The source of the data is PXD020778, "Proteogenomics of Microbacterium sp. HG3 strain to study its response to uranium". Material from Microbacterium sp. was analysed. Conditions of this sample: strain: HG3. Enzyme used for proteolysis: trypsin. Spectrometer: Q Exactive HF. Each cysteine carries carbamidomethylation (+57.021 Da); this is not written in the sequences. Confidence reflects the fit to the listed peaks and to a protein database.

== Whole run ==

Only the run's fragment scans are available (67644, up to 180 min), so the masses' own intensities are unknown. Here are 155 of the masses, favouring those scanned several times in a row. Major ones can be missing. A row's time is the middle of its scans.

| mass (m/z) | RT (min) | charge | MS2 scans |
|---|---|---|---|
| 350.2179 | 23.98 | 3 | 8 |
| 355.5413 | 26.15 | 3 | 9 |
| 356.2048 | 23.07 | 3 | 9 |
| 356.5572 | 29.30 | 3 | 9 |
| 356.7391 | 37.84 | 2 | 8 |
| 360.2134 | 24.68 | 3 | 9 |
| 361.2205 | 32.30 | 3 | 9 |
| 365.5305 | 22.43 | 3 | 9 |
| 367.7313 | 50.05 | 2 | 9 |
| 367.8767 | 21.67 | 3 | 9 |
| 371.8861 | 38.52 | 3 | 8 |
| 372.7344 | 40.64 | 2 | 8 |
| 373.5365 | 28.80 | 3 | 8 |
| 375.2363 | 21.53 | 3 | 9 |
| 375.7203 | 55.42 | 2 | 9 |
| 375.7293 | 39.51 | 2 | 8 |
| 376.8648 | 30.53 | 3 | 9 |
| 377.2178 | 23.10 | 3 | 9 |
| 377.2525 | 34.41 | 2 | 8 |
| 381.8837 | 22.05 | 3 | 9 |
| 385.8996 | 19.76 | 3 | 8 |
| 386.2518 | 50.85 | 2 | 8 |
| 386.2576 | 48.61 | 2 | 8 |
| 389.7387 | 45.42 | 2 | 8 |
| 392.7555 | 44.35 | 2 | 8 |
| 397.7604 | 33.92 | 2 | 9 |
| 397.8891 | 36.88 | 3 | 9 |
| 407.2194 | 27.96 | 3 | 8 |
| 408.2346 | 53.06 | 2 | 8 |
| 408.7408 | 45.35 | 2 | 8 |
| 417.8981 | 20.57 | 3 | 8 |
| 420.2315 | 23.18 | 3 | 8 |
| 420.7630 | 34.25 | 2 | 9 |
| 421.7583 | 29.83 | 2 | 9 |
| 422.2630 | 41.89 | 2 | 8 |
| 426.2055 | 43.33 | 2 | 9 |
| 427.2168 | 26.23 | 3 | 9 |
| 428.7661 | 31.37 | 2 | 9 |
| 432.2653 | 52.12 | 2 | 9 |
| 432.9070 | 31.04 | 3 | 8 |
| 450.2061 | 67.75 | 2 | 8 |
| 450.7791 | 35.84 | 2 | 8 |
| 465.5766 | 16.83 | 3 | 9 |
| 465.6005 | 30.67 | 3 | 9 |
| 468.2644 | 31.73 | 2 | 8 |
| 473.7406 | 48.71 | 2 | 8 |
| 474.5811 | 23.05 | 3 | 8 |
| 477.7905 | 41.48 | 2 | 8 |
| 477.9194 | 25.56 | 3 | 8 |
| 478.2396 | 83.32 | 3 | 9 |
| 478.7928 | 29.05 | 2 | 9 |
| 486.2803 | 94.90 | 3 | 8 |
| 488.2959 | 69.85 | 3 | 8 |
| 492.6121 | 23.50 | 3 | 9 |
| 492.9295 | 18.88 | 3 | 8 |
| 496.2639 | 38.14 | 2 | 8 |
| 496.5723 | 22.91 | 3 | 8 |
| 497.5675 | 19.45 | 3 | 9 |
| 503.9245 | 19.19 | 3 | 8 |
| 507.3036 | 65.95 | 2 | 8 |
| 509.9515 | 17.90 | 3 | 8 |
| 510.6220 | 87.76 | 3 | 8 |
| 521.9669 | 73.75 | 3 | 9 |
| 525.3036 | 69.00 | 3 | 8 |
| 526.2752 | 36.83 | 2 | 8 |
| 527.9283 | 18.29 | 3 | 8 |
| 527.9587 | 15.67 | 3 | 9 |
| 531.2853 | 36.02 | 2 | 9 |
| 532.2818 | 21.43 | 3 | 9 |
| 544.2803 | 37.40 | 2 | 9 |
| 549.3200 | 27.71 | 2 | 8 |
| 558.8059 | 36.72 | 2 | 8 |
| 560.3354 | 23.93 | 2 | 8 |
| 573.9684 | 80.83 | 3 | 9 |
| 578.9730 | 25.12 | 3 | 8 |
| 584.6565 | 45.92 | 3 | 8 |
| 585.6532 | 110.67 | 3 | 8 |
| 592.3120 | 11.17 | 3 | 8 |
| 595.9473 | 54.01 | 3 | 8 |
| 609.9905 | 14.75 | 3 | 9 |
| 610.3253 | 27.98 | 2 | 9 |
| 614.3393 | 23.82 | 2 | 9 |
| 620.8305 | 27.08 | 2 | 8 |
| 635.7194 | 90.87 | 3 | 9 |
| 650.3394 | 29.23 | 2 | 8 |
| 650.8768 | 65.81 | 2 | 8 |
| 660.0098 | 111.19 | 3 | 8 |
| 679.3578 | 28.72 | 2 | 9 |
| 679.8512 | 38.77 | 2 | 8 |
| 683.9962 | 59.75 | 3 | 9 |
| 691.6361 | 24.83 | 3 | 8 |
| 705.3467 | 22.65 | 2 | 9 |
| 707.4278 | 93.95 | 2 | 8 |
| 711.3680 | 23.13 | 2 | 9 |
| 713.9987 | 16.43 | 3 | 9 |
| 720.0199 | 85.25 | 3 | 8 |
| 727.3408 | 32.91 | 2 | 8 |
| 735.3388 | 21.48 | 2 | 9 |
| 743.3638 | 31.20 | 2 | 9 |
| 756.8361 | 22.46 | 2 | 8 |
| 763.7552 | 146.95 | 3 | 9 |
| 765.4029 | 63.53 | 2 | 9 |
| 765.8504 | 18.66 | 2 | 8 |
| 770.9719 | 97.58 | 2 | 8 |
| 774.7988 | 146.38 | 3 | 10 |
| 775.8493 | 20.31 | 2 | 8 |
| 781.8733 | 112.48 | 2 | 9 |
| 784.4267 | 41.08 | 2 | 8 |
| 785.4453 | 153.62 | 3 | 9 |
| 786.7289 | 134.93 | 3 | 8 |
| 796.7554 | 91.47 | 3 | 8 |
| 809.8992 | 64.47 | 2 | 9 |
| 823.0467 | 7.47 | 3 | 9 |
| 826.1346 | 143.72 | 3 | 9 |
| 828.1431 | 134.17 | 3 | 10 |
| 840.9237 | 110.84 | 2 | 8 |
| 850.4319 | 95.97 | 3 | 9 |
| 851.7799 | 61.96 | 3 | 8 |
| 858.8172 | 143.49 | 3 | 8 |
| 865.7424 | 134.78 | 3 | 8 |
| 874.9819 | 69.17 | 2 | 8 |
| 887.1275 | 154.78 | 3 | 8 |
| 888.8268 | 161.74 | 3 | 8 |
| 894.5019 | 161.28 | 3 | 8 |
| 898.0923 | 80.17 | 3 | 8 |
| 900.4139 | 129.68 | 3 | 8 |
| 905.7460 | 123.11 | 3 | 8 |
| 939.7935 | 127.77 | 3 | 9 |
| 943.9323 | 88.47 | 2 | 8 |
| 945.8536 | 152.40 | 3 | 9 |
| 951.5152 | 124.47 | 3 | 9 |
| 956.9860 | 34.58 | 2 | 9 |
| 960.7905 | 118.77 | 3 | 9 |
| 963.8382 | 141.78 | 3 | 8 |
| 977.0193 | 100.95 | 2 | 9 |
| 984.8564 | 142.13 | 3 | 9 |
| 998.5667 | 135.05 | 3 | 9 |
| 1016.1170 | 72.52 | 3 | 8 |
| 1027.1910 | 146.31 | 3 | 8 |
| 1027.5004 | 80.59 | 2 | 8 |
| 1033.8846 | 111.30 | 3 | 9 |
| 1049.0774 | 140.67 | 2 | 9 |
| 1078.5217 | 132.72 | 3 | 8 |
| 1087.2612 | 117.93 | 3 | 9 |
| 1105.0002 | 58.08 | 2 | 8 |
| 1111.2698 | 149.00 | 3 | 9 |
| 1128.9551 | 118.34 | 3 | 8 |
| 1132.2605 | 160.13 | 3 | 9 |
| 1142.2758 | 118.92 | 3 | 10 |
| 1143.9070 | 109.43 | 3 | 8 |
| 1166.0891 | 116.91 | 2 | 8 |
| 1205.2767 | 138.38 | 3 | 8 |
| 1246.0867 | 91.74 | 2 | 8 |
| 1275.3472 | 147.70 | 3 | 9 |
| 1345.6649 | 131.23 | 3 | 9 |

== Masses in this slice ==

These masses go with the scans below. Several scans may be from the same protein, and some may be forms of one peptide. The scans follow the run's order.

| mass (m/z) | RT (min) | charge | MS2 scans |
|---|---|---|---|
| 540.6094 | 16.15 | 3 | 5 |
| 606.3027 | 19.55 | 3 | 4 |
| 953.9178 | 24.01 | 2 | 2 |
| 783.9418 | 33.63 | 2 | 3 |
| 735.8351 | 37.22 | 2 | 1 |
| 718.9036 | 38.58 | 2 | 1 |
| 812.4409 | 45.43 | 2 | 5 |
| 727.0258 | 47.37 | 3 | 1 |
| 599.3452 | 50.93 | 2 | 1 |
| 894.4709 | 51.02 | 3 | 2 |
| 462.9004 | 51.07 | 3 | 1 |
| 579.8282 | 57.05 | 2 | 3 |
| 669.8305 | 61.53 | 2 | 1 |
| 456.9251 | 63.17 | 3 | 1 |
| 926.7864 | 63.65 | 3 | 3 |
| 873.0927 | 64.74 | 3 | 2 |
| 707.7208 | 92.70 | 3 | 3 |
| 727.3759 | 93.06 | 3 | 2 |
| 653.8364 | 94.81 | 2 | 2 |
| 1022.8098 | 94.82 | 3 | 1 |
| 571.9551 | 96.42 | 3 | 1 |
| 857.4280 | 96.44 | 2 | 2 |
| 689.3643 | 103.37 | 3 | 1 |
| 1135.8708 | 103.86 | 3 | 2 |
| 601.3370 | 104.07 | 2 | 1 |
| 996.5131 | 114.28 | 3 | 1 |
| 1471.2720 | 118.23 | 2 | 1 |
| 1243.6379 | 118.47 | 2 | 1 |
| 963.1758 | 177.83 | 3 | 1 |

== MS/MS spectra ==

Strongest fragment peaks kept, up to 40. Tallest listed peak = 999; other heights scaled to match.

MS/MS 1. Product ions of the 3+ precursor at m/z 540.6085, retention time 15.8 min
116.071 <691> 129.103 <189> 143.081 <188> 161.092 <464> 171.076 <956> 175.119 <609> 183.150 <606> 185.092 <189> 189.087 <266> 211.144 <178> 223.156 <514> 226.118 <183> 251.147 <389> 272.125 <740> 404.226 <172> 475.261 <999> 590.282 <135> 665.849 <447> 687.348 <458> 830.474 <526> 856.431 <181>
Best hit: STTPINRYPDATAGR (prob. 99%)
Interpreted peaks: 175.12 (y1), 404.23 (y4), 475.26 (y5), 687.35 (y7), 665.85 (y12^2), 189.09 (b2), 171.08 (b2-H2O), 272.13 (b3-H2O), 161.09 (a2), 183.15 (internal PI-CO), 211.14 (internal PI)

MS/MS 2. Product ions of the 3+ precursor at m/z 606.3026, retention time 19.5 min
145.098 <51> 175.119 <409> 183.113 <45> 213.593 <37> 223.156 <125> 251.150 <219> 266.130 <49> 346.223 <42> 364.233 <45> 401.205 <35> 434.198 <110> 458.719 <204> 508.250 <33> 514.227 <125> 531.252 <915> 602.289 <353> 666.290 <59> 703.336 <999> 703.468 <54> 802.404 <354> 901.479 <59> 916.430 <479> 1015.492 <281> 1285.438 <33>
Best hit: HLLHNDADVVTAPSGDR (prob. 99%)
Interpreted peaks: 175.12 (y1), 434.20 (y4), 531.25 (y5), 266.13 (y5^2), 602.29 (y6), 703.34 (y7), 802.40 (y8), 901.48 (y9), 251.15 (b2), 364.23 (b3), 401.21 (b7^2), 916.43 (b8), 458.72 (b8^2), 1015.49 (b9), 508.25 (b9^2), 514.23 (y5-NH3), 346.22 (b3-H2O), 223.16 (a2)

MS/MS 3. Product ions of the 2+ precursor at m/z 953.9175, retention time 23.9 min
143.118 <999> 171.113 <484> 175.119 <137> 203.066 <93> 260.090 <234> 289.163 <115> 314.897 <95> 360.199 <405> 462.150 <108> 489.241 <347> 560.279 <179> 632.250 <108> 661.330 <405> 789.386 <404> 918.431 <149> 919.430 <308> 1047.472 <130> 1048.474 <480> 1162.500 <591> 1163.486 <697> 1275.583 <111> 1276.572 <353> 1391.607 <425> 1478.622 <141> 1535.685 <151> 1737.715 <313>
Best hit: AVSDGSDLDEEQTAEANR (prob. 99%)
Interpreted peaks: 175.12 (y1), 289.16 (y2), 360.20 (y3), 489.24 (y4), 560.28 (y5), 661.33 (y6), 789.39 (y7), 918.43 (y8), 1047.47 (y9), 1162.50 (y10), 1275.58 (y11), 171.11 (b2), 632.25 (b7), 143.12 (a2), 203.07 (internal SD), 260.09 (internal SDG)

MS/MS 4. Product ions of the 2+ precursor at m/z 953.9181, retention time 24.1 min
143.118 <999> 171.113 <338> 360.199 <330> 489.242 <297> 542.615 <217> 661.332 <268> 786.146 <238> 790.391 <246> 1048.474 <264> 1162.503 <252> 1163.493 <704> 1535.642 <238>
Same precursor as scan 3 and at about the same time. Shared peaks include scan 3's b2, y3, y4, y6 and y10.
Best hit: AVSDGSDLDEEQTAEANR (prob. 90%)
Interpreted peaks: 360.20 (y3), 489.24 (y4), 661.33 (y6), 1162.50 (y10), 171.11 (b2), 143.12 (a2)

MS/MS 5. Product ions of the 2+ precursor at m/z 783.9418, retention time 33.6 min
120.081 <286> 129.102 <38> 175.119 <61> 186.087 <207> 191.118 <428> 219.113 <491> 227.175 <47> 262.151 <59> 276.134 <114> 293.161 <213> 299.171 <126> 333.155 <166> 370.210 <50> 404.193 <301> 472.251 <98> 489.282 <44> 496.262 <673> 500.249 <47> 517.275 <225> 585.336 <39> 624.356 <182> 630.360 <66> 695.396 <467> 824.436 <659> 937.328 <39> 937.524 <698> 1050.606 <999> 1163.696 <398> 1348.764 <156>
Best hit: AFGQILIEAKPHSR (prob. 99%)
Interpreted peaks: 175.12 (y1), 262.15 (y2), 496.26 (y4), 624.36 (y5), 695.40 (y6), 824.44 (y7), 937.52 (y8), 1050.61 (y9), 1163.70 (y10), 1348.76 (y12), 219.11 (b2), 276.13 (b3), 404.19 (b4), 517.28 (b5), 630.36 (b6), 500.25 (b5-NH3), 191.12 (a2), 489.28 (a5), 186.09 (internal GQ), 227.18 (internal IL), 299.17 (internal GQI), 333.16 (internal FGQ), 120.08 (immonium F)

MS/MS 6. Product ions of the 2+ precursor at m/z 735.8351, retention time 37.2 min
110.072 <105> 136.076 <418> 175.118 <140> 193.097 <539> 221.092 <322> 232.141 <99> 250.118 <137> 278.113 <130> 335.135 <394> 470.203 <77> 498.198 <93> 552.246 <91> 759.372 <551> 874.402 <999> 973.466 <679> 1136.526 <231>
Best hit: GYNYVDGNNELGR (prob. 99%)
Interpreted peaks: 175.12 (y1), 232.14 (y2), 759.37 (y7), 874.40 (y8), 973.47 (y9), 1136.53 (y10), 221.09 (b2), 335.14 (b3), 498.20 (b4), 193.10 (a2), 470.20 (a4), 250.12 (internal YN-CO), 278.11 (internal YN), 136.08 (immonium Y)

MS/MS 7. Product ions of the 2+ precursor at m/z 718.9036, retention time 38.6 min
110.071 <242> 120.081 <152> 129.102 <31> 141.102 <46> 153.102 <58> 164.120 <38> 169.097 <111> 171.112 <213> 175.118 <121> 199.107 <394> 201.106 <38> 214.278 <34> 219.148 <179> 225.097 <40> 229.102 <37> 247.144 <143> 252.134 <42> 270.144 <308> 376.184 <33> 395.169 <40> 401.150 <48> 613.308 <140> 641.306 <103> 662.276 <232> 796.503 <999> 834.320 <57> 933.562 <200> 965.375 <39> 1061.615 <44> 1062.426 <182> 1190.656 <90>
Best hit: VFEQHPNVVVLR (prob. 90%)
Interpreted peaks: 175.12 (y1), 796.50 (y7), 933.56 (y8), 1061.62 (y9), 1190.66 (y10), 247.14 (b2), 376.18 (b3), 641.31 (b5), 219.15 (a2), 613.31 (a5), 395.17 (internal EQH), 110.07 (immonium H), 120.08 (immonium F)

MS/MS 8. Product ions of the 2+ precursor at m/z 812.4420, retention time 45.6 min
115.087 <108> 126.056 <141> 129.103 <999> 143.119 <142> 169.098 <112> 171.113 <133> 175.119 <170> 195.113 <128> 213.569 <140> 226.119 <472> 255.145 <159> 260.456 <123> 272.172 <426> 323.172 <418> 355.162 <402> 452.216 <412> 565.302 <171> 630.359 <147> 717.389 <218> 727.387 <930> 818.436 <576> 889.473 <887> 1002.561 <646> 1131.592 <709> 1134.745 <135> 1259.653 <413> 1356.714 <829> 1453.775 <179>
Best hit: GIPPQELATSTGTVPR (prob. 99%)
Interpreted peaks: 175.12 (y1), 272.17 (y2), 630.36 (y6), 717.39 (y7), 818.44 (y8), 889.47 (y9), 1002.56 (y10), 1131.59 (y11), 1259.65 (y12), 1356.71 (y13), 1453.78 (y14), 727.39 (y14^2), 171.11 (b2), 255.15 (y2-NH3), 143.12 (a2), 195.11 (internal PP), 226.12 (internal PQ), 323.17 (internal PPQ), 355.16 (internal PQE), 452.22 (internal PPQE), 565.30 (internal PPQEL)

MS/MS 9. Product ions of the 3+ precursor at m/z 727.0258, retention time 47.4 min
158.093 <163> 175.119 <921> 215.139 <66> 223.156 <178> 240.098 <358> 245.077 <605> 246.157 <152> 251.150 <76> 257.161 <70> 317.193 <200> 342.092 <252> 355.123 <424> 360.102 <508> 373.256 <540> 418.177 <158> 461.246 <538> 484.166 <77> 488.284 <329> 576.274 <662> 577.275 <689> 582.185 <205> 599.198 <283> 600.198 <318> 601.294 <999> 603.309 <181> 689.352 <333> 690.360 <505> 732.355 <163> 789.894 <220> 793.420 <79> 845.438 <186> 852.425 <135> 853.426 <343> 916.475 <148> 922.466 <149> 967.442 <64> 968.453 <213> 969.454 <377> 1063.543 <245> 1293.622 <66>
Best hit: ITRDDERTEFALEDDVVR (prob. 99%)
Interpreted peaks: 175.12 (y1), 373.26 (y3), 488.28 (y4), 603.31 (y5), 732.36 (y6), 845.44 (y7), 916.48 (y8), 1063.54 (y9), 1293.62 (y11), 789.89 (y13^2), 215.14 (b2), 601.29 (b5), 158.09 (y1-NH3), 257.16 (y2-NH3), 342.09 (internal DDE-H2O), 360.10 (internal DDE)

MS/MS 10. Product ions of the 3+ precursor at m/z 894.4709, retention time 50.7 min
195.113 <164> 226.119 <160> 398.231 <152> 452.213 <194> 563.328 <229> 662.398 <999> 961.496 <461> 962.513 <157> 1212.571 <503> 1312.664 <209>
Best hit: GIPPQELATSTGTVPRDPSDVPPPPR (prob. 60%)
Interpreted peaks: 563.33 (y5), 662.40 (y6), 961.50 (y9), 1312.66 (y25^2), 195.11 (internal PP), 226.12 (internal PQ), 452.21 (internal PPQE)

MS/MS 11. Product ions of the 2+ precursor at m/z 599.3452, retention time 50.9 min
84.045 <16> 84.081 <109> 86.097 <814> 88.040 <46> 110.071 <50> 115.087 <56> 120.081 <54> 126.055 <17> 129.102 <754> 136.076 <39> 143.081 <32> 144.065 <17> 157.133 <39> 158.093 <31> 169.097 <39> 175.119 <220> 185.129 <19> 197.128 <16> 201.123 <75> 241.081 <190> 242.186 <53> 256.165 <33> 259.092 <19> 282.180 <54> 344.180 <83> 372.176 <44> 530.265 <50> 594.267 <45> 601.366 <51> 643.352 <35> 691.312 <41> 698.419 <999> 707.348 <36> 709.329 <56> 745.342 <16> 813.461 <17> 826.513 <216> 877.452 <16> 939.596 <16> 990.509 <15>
Best hit: (ac)-TDIKPALIER (prob. 99%)
Interpreted peaks: 175.12 (y1), 601.37 (y5), 698.42 (y6), 826.51 (y7), 939.60 (y8), 144.07 (b1), 259.09 (b2), 372.18 (b3), 158.09 (y1-NH3), 241.08 (b2-H2O), 344.18 (a3), 157.13 (internal AL-CO), 169.10 (internal PA), 185.13 (internal AL), 242.19 (internal IK), 282.18 (internal PAL), 84.05 (immonium E-H2O), 84.08 (immonium K-NH3), 86.10 (immonium L/I), 88.04 (immonium D)
Probably mixed in: AAHVADGSPLAVLNASM(ox)R, 3+, precursor 599.31. Ions: 143.08 (b2), 594.27 (y5), 707.35 (y6), 709.33 (b8), 877.45 (y8)

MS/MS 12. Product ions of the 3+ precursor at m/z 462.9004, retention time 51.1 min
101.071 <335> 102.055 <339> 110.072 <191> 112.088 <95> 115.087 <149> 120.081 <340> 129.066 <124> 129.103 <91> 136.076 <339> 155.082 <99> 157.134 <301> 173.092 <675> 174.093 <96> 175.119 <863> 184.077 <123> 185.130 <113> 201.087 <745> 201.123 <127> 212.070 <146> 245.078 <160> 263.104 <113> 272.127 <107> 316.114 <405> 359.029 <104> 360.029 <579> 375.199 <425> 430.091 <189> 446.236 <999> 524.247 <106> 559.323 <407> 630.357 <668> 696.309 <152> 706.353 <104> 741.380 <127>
Best hit: AEAEDLQALAAER (prob. 99%)
Interpreted peaks: 175.12 (y1), 375.20 (y3), 446.24 (y4), 559.32 (y5), 630.36 (y6), 201.09 (b2), 272.13 (b3), 173.09 (a2), 157.13 (internal AL-CO), 185.13 (internal AL), 245.08 (internal ED), 316.11 (internal AED), 101.07 (immonium Q), 102.06 (immonium E), 112.09 (immonium R-NH3)

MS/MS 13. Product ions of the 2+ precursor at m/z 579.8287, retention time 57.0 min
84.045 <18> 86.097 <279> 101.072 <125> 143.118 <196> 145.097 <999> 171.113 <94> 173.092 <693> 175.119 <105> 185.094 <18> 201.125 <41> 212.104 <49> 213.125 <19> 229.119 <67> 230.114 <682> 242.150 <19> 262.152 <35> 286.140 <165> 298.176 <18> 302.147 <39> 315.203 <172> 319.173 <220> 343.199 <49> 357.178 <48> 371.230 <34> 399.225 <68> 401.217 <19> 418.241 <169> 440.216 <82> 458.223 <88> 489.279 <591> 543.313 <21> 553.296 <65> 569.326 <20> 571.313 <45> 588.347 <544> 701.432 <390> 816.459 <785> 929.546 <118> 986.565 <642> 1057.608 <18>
Best hit: TAGLDLVAVGSR (prob. 99%)
Interpreted peaks: 175.12 (y1), 262.15 (y2), 319.17 (y3), 418.24 (y4), 489.28 (y5), 588.35 (y6), 701.43 (y7), 816.46 (y8), 929.55 (y9), 986.57 (y10), 1057.61 (y11), 173.09 (b2), 230.11 (b3), 343.20 (b4), 458.22 (b5), 571.31 (b6), 302.15 (y3-NH3), 401.22 (y4-NH3), 212.10 (b3-H2O), 440.22 (b5-H2O), 553.30 (b6-H2O), 145.10 (a2), 315.20 (a4), 543.31 (a6), 143.12 (internal GL-CO), 171.11 (internal GL), 201.13 (internal LD-CO), 229.12 (internal LD), 242.15 (internal AGL), 286.14 (internal GLD), 357.18 (internal AGLD), 399.23 (internal GLDL), 86.10 (immonium L/I)

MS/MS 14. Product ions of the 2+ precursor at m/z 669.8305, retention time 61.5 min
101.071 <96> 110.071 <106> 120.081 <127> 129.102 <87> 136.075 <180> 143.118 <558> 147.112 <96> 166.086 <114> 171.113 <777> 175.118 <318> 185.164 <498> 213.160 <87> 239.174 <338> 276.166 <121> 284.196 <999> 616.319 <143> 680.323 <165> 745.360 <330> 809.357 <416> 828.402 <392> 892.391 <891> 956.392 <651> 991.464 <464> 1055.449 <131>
Best hit: GLLVM(ox)EAM(ox)WTR (prob. 99%)
Interpreted peaks: 175.12 (y1), 276.17 (y2), 680.32 (y5), 809.36 (y6), 956.39 (y7), 171.11 (b2), 284.20 (b3), 616.32 (y5-CH4SO), 745.36 (y6-CH4SO), 892.39 (y7-CH4SO), 991.46 (y8-CH4SO), 143.12 (a2), 185.16 (internal LV-CO), 213.16 (internal LV)

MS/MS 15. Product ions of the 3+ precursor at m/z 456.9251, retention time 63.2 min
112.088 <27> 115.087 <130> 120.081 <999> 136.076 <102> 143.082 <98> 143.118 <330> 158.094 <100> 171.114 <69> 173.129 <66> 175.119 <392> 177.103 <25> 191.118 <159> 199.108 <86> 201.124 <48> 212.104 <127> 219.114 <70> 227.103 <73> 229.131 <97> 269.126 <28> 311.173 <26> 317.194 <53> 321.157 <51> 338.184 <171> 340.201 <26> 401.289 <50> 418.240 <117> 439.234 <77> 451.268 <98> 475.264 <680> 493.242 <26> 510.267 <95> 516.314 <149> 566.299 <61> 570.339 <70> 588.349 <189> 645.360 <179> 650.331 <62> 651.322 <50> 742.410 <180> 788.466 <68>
Best hit: AAGPNVASIIGTAAR (prob. 99%)
Interpreted peaks: 175.12 (y1), 317.19 (y3), 418.24 (y4), 475.26 (y5), 588.35 (y6), 788.47 (y8), 143.08 (b2), 510.27 (b6), 158.09 (y1-NH3), 229.13 (y2-NH3), 570.34 (y6-H2O), 493.24 (b6-NH3), 650.33 (b8-H2O), 115.09 (a2), 173.13 (internal SI-CO), 201.12 (internal SI), 212.10 (internal PN), 269.13 (internal GPN), 311.17 (internal PNV), 112.09 (immonium R-NH3)
Probably mixed in: GLPEDLLR, 2+, precursor 456.76. Ions: 171.11 (b2), 401.29 (y3), 516.31 (y4), 645.36 (y5), 742.41 (y6)

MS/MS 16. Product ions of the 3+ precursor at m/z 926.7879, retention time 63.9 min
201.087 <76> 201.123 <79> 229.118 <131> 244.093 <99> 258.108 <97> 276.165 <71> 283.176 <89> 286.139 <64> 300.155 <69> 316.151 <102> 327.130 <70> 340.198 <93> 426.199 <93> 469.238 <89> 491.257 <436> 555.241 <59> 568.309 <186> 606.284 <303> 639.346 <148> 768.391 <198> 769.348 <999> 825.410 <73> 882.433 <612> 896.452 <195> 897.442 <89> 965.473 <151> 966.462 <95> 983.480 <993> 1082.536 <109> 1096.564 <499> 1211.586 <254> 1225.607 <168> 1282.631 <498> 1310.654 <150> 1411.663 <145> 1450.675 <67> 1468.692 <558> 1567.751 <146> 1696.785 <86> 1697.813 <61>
Best hit: GPGKEVAEGASVEVGEGELTIYDNTTR (prob. 99%)
Interpreted peaks: 276.17 (y2), 491.26 (y4), 606.28 (y5), 769.35 (y6), 882.43 (y7), 1096.56 (y9), 1225.61 (y10), 1282.63 (y11), 1411.66 (y12), 1468.69 (y13), 1567.75 (y14), 340.20 (b4), 469.24 (b5), 568.31 (b6), 639.35 (b7), 768.39 (b8), 825.41 (b9), 896.45 (b10), 983.48 (b11), 1211.59 (b13), 1310.65 (b14), 1450.68 (y13-H2O), 965.47 (b11-H2O), 966.46 (b11-NH3), 201.09 (internal AE), 201.12 (internal EV-CO), 229.12 (internal EV), 244.09 (internal GEG), 258.11 (internal AEG), 283.18 (internal PGK), 286.14 (internal EVG), 300.16 (internal EVA), 316.15 (internal SVE)

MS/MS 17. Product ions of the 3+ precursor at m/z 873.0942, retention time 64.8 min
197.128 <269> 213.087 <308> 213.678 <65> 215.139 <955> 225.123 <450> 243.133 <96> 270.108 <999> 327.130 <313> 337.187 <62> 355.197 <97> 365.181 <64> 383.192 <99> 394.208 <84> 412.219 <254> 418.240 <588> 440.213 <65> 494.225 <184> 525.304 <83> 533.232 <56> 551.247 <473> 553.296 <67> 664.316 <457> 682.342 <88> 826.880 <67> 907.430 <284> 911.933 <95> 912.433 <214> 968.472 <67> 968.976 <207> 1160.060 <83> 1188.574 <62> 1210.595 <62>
Best hit: ELGPDGLIAVCLSGRGDKDMDTAAR (prob. 90%)
Interpreted peaks: 418.24 (y4), 664.32 (y6), 907.43 (y8), 826.88 (y15^2), 911.93 (y17^2), 968.47 (y18^2), 243.13 (b2), 682.34 (b7), 225.12 (b2-H2O), 494.23 (b5-H2O), 551.25 (b6-H2O), 968.98 (b19-NH3^2), 215.14 (a2), 213.09 (internal PD), 270.11 (internal GPD), 327.13 (internal GPDG), 383.19 (internal LGPD)

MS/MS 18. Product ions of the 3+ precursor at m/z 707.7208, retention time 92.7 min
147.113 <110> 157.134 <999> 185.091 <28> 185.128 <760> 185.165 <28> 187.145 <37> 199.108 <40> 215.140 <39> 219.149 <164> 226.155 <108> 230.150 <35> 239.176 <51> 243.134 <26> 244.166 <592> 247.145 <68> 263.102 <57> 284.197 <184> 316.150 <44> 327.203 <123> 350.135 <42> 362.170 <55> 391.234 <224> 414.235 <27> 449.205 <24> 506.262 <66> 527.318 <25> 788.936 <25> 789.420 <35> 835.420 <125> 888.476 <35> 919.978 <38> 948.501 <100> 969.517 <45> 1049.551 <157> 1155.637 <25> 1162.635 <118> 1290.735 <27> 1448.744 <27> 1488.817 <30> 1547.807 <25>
Best hit: AIVFDSPTKLTLESLDFPK (prob. 99%)
Interpreted peaks: 147.11 (y1), 244.17 (y2), 391.23 (y3), 506.26 (y4), 835.42 (y7), 948.50 (y8), 1049.55 (y9), 1162.64 (y10), 1290.74 (y11), 185.13 (b2), 284.20 (b3), 226.16 (y2-H2O), 1155.64 (b11-H2O), 157.13 (a2), 185.09 (internal SP), 187.15 (internal LT-CO), 199.11 (internal PT), 215.14 (internal LT), 219.15 (internal VF-CO), 230.15 (internal TK), 243.13 (internal LE), 247.15 (internal VF), 263.10 (internal FD), 316.15 (internal SLD), 327.20 (internal PTK), 350.14 (internal FDS), 362.17 (internal VFD), 414.24 (internal SPTK), 449.21 (internal VFDS)

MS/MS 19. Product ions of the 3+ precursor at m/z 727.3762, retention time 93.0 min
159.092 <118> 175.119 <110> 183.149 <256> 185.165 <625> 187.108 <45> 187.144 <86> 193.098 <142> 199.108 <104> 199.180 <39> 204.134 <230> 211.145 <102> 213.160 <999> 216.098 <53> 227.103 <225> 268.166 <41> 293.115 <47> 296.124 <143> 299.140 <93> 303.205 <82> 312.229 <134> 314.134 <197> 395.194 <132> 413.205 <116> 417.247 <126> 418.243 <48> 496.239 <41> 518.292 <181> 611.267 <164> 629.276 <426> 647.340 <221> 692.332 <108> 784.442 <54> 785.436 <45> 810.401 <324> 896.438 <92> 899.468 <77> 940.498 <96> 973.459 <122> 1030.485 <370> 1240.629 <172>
Best hit: IVVPESVTDPLGYYETNVGK (prob. 99%)
Interpreted peaks: 204.13 (y2), 303.21 (y3), 417.25 (y4), 518.29 (y5), 647.34 (y6), 810.40 (y7), 973.46 (y8), 1030.49 (y9), 1240.63 (y11), 213.16 (b2), 312.23 (b3), 940.50 (b9), 187.11 (y2-NH3), 185.17 (a2), 183.15 (internal PL-CO), 199.11 (internal PE-CO), 211.15 (internal PL), 216.10 (internal TN), 227.10 (internal PE), 268.17 (internal PLG), 293.12 (internal YE), 296.12 (internal PES-H2O), 314.13 (internal PES), 413.21 (internal VPES), 629.28 (internal PESVTD)

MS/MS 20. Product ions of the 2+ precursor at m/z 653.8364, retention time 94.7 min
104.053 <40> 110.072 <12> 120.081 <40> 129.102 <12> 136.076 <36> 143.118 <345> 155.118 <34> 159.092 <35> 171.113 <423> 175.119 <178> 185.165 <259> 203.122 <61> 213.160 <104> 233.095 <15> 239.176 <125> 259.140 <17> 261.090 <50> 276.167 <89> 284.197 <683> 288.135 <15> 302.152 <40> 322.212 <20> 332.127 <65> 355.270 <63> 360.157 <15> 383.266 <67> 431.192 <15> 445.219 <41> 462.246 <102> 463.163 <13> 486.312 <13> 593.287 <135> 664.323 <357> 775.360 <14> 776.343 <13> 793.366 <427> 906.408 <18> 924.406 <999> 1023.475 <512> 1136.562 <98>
Relative to scan 14, this peptide measures about 31.99 Da lighter. The peaks in common include scan 14's b2, b3, y1 and y2. Moved by the same mass: that scan's y7 to 924.41.
Best hit: GLLVMEAMWTR (prob. 99%)
Interpreted peaks: 175.12 (y1), 276.17 (y2), 462.25 (y3), 593.29 (y4), 664.32 (y5), 793.37 (y6), 924.41 (y7), 1023.48 (y8), 1136.56 (y9), 171.11 (b2), 284.20 (b3), 383.27 (b4), 259.14 (y2-NH3), 445.22 (y3-NH3), 775.36 (y6-H2O), 776.34 (y6-NH3), 143.12 (a2), 355.27 (a4), 185.17 (internal LV-CO), 213.16 (internal LV), 233.10 (internal ME-CO), 261.09 (internal ME), 288.14 (internal WT), 332.13 (internal MEA), 360.16 (internal VME), 104.05 (immonium M), 159.09 (immonium W)

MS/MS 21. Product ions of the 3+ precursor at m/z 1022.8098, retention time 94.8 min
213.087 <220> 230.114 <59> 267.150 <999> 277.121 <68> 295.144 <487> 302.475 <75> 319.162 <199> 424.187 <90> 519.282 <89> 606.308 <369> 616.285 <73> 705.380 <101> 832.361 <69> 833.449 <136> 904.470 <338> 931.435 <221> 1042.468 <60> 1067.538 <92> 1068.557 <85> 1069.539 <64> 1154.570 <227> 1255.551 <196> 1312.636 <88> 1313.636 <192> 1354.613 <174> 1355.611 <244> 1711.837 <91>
Best hit: FFEPAFYHTDVPDWGTSYAQVSSLGDK with an M+2 precursor (prob. 99%)
Interpreted peaks: 319.16 (y3), 519.28 (y5), 606.31 (y6), 705.38 (y7), 833.45 (y8), 904.47 (y9), 1067.54 (y10), 1154.57 (y11), 1312.64 (y13), 295.14 (b2), 424.19 (b3), 1255.55 (b10), 1354.61 (b11), 267.15 (a2), 213.09 (internal PD), 277.12 (internal FE), 616.29 (internal PAFYH), 1313.64 (y13 M+1), 1355.61 (b11 M+1)

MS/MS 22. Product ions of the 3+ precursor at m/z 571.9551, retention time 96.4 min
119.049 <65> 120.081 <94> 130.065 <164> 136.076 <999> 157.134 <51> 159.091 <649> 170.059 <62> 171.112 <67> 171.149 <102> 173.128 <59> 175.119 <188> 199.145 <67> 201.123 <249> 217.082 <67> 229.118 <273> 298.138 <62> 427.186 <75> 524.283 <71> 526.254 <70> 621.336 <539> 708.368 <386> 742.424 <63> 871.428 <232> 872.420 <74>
Best hit: IDIDTVWYSPTTFR (prob. 90%)
Interpreted peaks: 175.12 (y1), 524.28 (y4), 621.34 (y5), 708.37 (y6), 871.43 (y7), 229.12 (b2), 201.12 (a2), 217.08 (internal DT), 120.08 (immonium F), 136.08 (immonium Y), 159.09 (immonium W)

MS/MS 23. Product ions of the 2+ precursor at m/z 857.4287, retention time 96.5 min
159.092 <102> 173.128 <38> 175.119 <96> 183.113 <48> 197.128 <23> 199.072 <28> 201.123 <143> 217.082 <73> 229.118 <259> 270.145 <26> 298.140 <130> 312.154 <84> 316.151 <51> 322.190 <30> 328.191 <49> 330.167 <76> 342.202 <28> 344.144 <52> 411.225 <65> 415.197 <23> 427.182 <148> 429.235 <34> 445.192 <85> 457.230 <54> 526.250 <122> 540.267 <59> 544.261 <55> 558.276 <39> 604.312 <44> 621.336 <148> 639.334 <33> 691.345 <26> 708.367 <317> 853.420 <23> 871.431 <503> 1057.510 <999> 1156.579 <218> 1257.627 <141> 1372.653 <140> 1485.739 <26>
Same neutral mass as scan 22, at another charge and at about the same time. Shared peaks include that scan's b2, y1, y5, y6 and y7.
Best hit: IDIDTVWYSPTTFR (prob. 99%)
Interpreted peaks: 175.12 (y1), 322.19 (y2), 621.34 (y5), 708.37 (y6), 871.43 (y7), 1057.51 (y8), 1156.58 (y9), 1257.63 (y10), 1372.65 (y11), 1485.74 (y12), 229.12 (b2), 342.20 (b3), 457.23 (b4), 558.28 (b5), 604.31 (y5-NH3), 691.35 (y6-NH3), 853.42 (y7-H2O), 540.27 (b5-H2O), 639.33 (b6-H2O), 201.12 (a2), 429.24 (a4), 199.07 (internal DT-H2O), 217.08 (internal DT), 298.14 (internal DTV-H2O), 312.15 (internal IDT-H2O), 316.15 (internal DTV), 330.17 (internal IDT), 344.14 (internal DID), 445.19 (internal DIDT), 159.09 (immonium W)

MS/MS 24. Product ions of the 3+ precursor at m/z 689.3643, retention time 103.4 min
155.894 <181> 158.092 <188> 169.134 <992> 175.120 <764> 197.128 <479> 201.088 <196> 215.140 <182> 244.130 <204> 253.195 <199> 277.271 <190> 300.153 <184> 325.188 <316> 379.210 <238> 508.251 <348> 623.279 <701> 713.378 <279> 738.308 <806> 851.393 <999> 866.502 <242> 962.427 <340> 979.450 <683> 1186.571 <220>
Best hit: not identified

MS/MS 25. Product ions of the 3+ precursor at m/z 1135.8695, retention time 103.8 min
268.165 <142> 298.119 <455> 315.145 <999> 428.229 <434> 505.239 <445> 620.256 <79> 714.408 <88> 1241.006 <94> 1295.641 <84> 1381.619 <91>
Best hit: WQLLTALVTVGQADDEDVTAEQERDDTGDGR with an M+2 precursor (prob. 60%)
Interpreted peaks: 505.24 (y5), 1381.62 (y26^2), 315.15 (b2), 428.23 (b3), 298.12 (b2-NH3)

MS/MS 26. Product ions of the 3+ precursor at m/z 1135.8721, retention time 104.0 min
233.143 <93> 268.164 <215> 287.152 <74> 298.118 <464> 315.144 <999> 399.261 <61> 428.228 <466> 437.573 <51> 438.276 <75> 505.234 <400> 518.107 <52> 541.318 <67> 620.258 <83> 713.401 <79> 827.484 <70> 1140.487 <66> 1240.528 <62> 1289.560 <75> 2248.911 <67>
Best hit: WQLLTALVTVGQADDEDVTAEQERDDTGDGR with an M+2 precursor (prob. 60%)
Interpreted peaks: 505.23 (y5), 620.26 (y6), 1289.56 (y24^2), 315.14 (b2), 428.23 (b3), 541.32 (b4), 713.40 (b6), 298.12 (b2-NH3), 287.15 (a2), 399.26 (internal LLTA)

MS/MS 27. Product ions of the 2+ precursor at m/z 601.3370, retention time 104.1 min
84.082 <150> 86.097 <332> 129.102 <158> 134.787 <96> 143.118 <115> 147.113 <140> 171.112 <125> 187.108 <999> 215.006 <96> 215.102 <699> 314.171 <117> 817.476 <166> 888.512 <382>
Best hit: DVVADVIETLK (prob. 90%)
Interpreted peaks: 147.11 (y1), 817.48 (y7), 888.51 (y8), 215.10 (b2), 314.17 (b3), 129.10 (y1-H2O), 187.11 (a2), 143.12 (internal VA-CO), 171.11 (internal VA), 84.08 (immonium K-NH3), 86.10 (immonium L/I)

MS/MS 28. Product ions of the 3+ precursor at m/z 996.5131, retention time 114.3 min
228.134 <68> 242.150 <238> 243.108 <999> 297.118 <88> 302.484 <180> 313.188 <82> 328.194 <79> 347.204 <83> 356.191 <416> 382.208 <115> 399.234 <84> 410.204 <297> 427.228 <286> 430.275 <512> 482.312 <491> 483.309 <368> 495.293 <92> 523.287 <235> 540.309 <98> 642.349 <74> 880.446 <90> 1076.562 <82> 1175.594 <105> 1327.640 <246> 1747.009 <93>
Best hit: NAGLALVDTPYLGFLDGDDELRPDALAR (prob. 90%)
Interpreted peaks: 430.28 (y4), 642.35 (y6), 1327.64 (y12), 880.45 (y16^2), 243.11 (b3), 356.19 (b4), 427.23 (b5), 540.31 (b6), 410.20 (b5-NH3), 523.29 (b6-NH3), 328.19 (a4), 399.23 (a5), 242.15 (internal AGL), 313.19 (internal AGLA)

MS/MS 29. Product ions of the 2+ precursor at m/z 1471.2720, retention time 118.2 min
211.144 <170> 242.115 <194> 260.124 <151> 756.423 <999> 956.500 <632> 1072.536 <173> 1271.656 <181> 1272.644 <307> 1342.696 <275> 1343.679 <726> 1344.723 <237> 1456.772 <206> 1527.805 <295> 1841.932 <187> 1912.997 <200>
Best hit: TTGIPLSVTSAAENAAIASLDAEPELLER with an M+2 precursor (prob. 55%)
Interpreted peaks: 756.42 (y6), 956.50 (y8), 1271.66 (y11), 260.12 (b3), 1342.70 (b14), 242.12 (b3-H2O), 211.14 (internal IP)

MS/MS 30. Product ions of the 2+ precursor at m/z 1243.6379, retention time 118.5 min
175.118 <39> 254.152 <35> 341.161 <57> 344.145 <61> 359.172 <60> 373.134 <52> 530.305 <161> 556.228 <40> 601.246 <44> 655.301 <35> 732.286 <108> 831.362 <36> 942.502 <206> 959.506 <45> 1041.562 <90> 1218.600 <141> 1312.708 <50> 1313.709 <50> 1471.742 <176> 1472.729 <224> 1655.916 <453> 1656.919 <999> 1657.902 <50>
Best hit: AGEDEVMVPFVSAIVPTVDVQAGR (prob. 90%)
Interpreted peaks: 175.12 (y1), 530.31 (y5), 942.50 (y9), 1041.56 (y10), 1312.71 (y13), 1655.92 (y16), 373.13 (b4), 601.25 (b6), 732.29 (b7), 831.36 (b8), 344.15 (internal DEV), 1313.71 (y13 M+1)

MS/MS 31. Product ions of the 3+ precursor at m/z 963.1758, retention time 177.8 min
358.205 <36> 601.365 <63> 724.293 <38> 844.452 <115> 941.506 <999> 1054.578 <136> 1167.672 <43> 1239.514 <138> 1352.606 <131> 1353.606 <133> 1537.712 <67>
Best hit: GFGDAEFTEVADIIALALLPGADIEALR (prob. 90%)
Interpreted peaks: 601.37 (y5), 844.45 (y8), 941.51 (y9), 1167.67 (y11), 724.29 (b7), 1239.51 (b12), 1352.61 (b13), 1353.61 (b13 M+1)

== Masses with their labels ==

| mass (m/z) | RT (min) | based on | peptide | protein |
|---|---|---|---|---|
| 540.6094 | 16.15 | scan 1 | STTPINRYPDATAGR | pat |
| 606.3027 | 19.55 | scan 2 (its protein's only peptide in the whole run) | HLLHNDADVVTAPSGDR | DUF3040 domain-containing protein (A0AAD4A0R6) (rests on one peptide) |
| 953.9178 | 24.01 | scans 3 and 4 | AVSDGSDLDEEQTAEANR | - |
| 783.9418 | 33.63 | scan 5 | AFGQILIEAKPHSR | - |
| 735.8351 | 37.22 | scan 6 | GYNYVDGNNELGR | - |
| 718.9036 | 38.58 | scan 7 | VFEQHPNVVVLR | pat |
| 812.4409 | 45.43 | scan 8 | GIPPQELATSTGTVPR | ABC transporter permease (A0AAJ5VD76) |
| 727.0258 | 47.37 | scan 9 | ITRDDERTEFALEDDVVR | - |
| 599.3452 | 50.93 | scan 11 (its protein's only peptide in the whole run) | (ac)-TDIKPALIER | Cytosine permease (A0ACD4B4H8) (rests on one peptide) |
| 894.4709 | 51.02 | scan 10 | GIPPQELATSTGTVPRDPSDVPPPPR (uncertain) | ABC transporter permease (A0AAJ5VD76), if the peptide is right |
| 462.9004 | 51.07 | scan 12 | AEAEDLQALAAER | Gfo/Idh/MocA family oxidoreductase (A0ACD4B366) |
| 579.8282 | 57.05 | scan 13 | TAGLDLVAVGSR | Gfo/Idh/MocA family oxidoreductase (A0ACD4B366) |
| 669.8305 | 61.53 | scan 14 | GLLVM(ox)EAM(ox)WTR | Gfo/Idh/MocA family oxidoreductase (A0ACD4B366) |
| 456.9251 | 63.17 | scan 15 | AAGPNVASIIGTAAR | Gfo/Idh/MocA family oxidoreductase (A0ACD4B366) |
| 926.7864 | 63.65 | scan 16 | GPGKEVAEGASVEVGEGELTIYDNTTR | - |
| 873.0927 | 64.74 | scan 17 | ELGPDGLIAVCLSGRGDKDMDTAAR | - |
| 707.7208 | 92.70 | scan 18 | AIVFDSPTKLTLESLDFPK | - |
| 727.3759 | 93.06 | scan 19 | IVVPESVTDPLGYYETNVGK | - |
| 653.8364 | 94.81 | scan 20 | GLLVMEAMWTR | Gfo/Idh/MocA family oxidoreductase (A0ACD4B366) |
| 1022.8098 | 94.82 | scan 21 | FFEPAFYHTDVPDWGTSYAQVSSLGDK with an M+2 precursor | - |
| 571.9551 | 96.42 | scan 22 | IDIDTVWYSPTTFR | Gfo/Idh/MocA family oxidoreductase (A0ACD4B366) |
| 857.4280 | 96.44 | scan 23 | IDIDTVWYSPTTFR | Gfo/Idh/MocA family oxidoreductase (A0ACD4B366) |
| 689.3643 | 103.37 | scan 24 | unknown | - |
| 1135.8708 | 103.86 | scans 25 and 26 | WQLLTALVTVGQADDEDVTAEQERDDTGDGR with an M+2 precursor (uncertain) | - |
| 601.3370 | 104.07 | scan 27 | DVVADVIETLK | - |
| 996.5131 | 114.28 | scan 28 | NAGLALVDTPYLGFLDGDDELRPDALAR | - |
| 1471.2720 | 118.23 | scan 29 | TTGIPLSVTSAAENAAIASLDAEPELLER with an M+2 precursor (uncertain) | pat, if the peptide is right |
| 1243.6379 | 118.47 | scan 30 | AGEDEVMVPFVSAIVPTVDVQAGR | - |
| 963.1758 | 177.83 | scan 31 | GFGDAEFTEVADIIALALLPGADIEALR | - |

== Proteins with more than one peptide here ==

- Scans 1 and 7: 2 peptides of Aromatic amino acid aminotransferase (pat, A0A4Y4B141, Microbacterium maritypicum). These scans cover residues 66-80 and 222-233 of its 370 residues. Scan 29 may belong here too.
- Scans 12, 13, 14, 15, 20, 22 and 23: 5 peptides of Gfo/Idh/MocA family oxidoreductase (NMQ05_12830, A0ACD4B366, Microbacterium maritypicum). These scans cover residues 24-35, 102-125 and 230-258 of its 328 residues.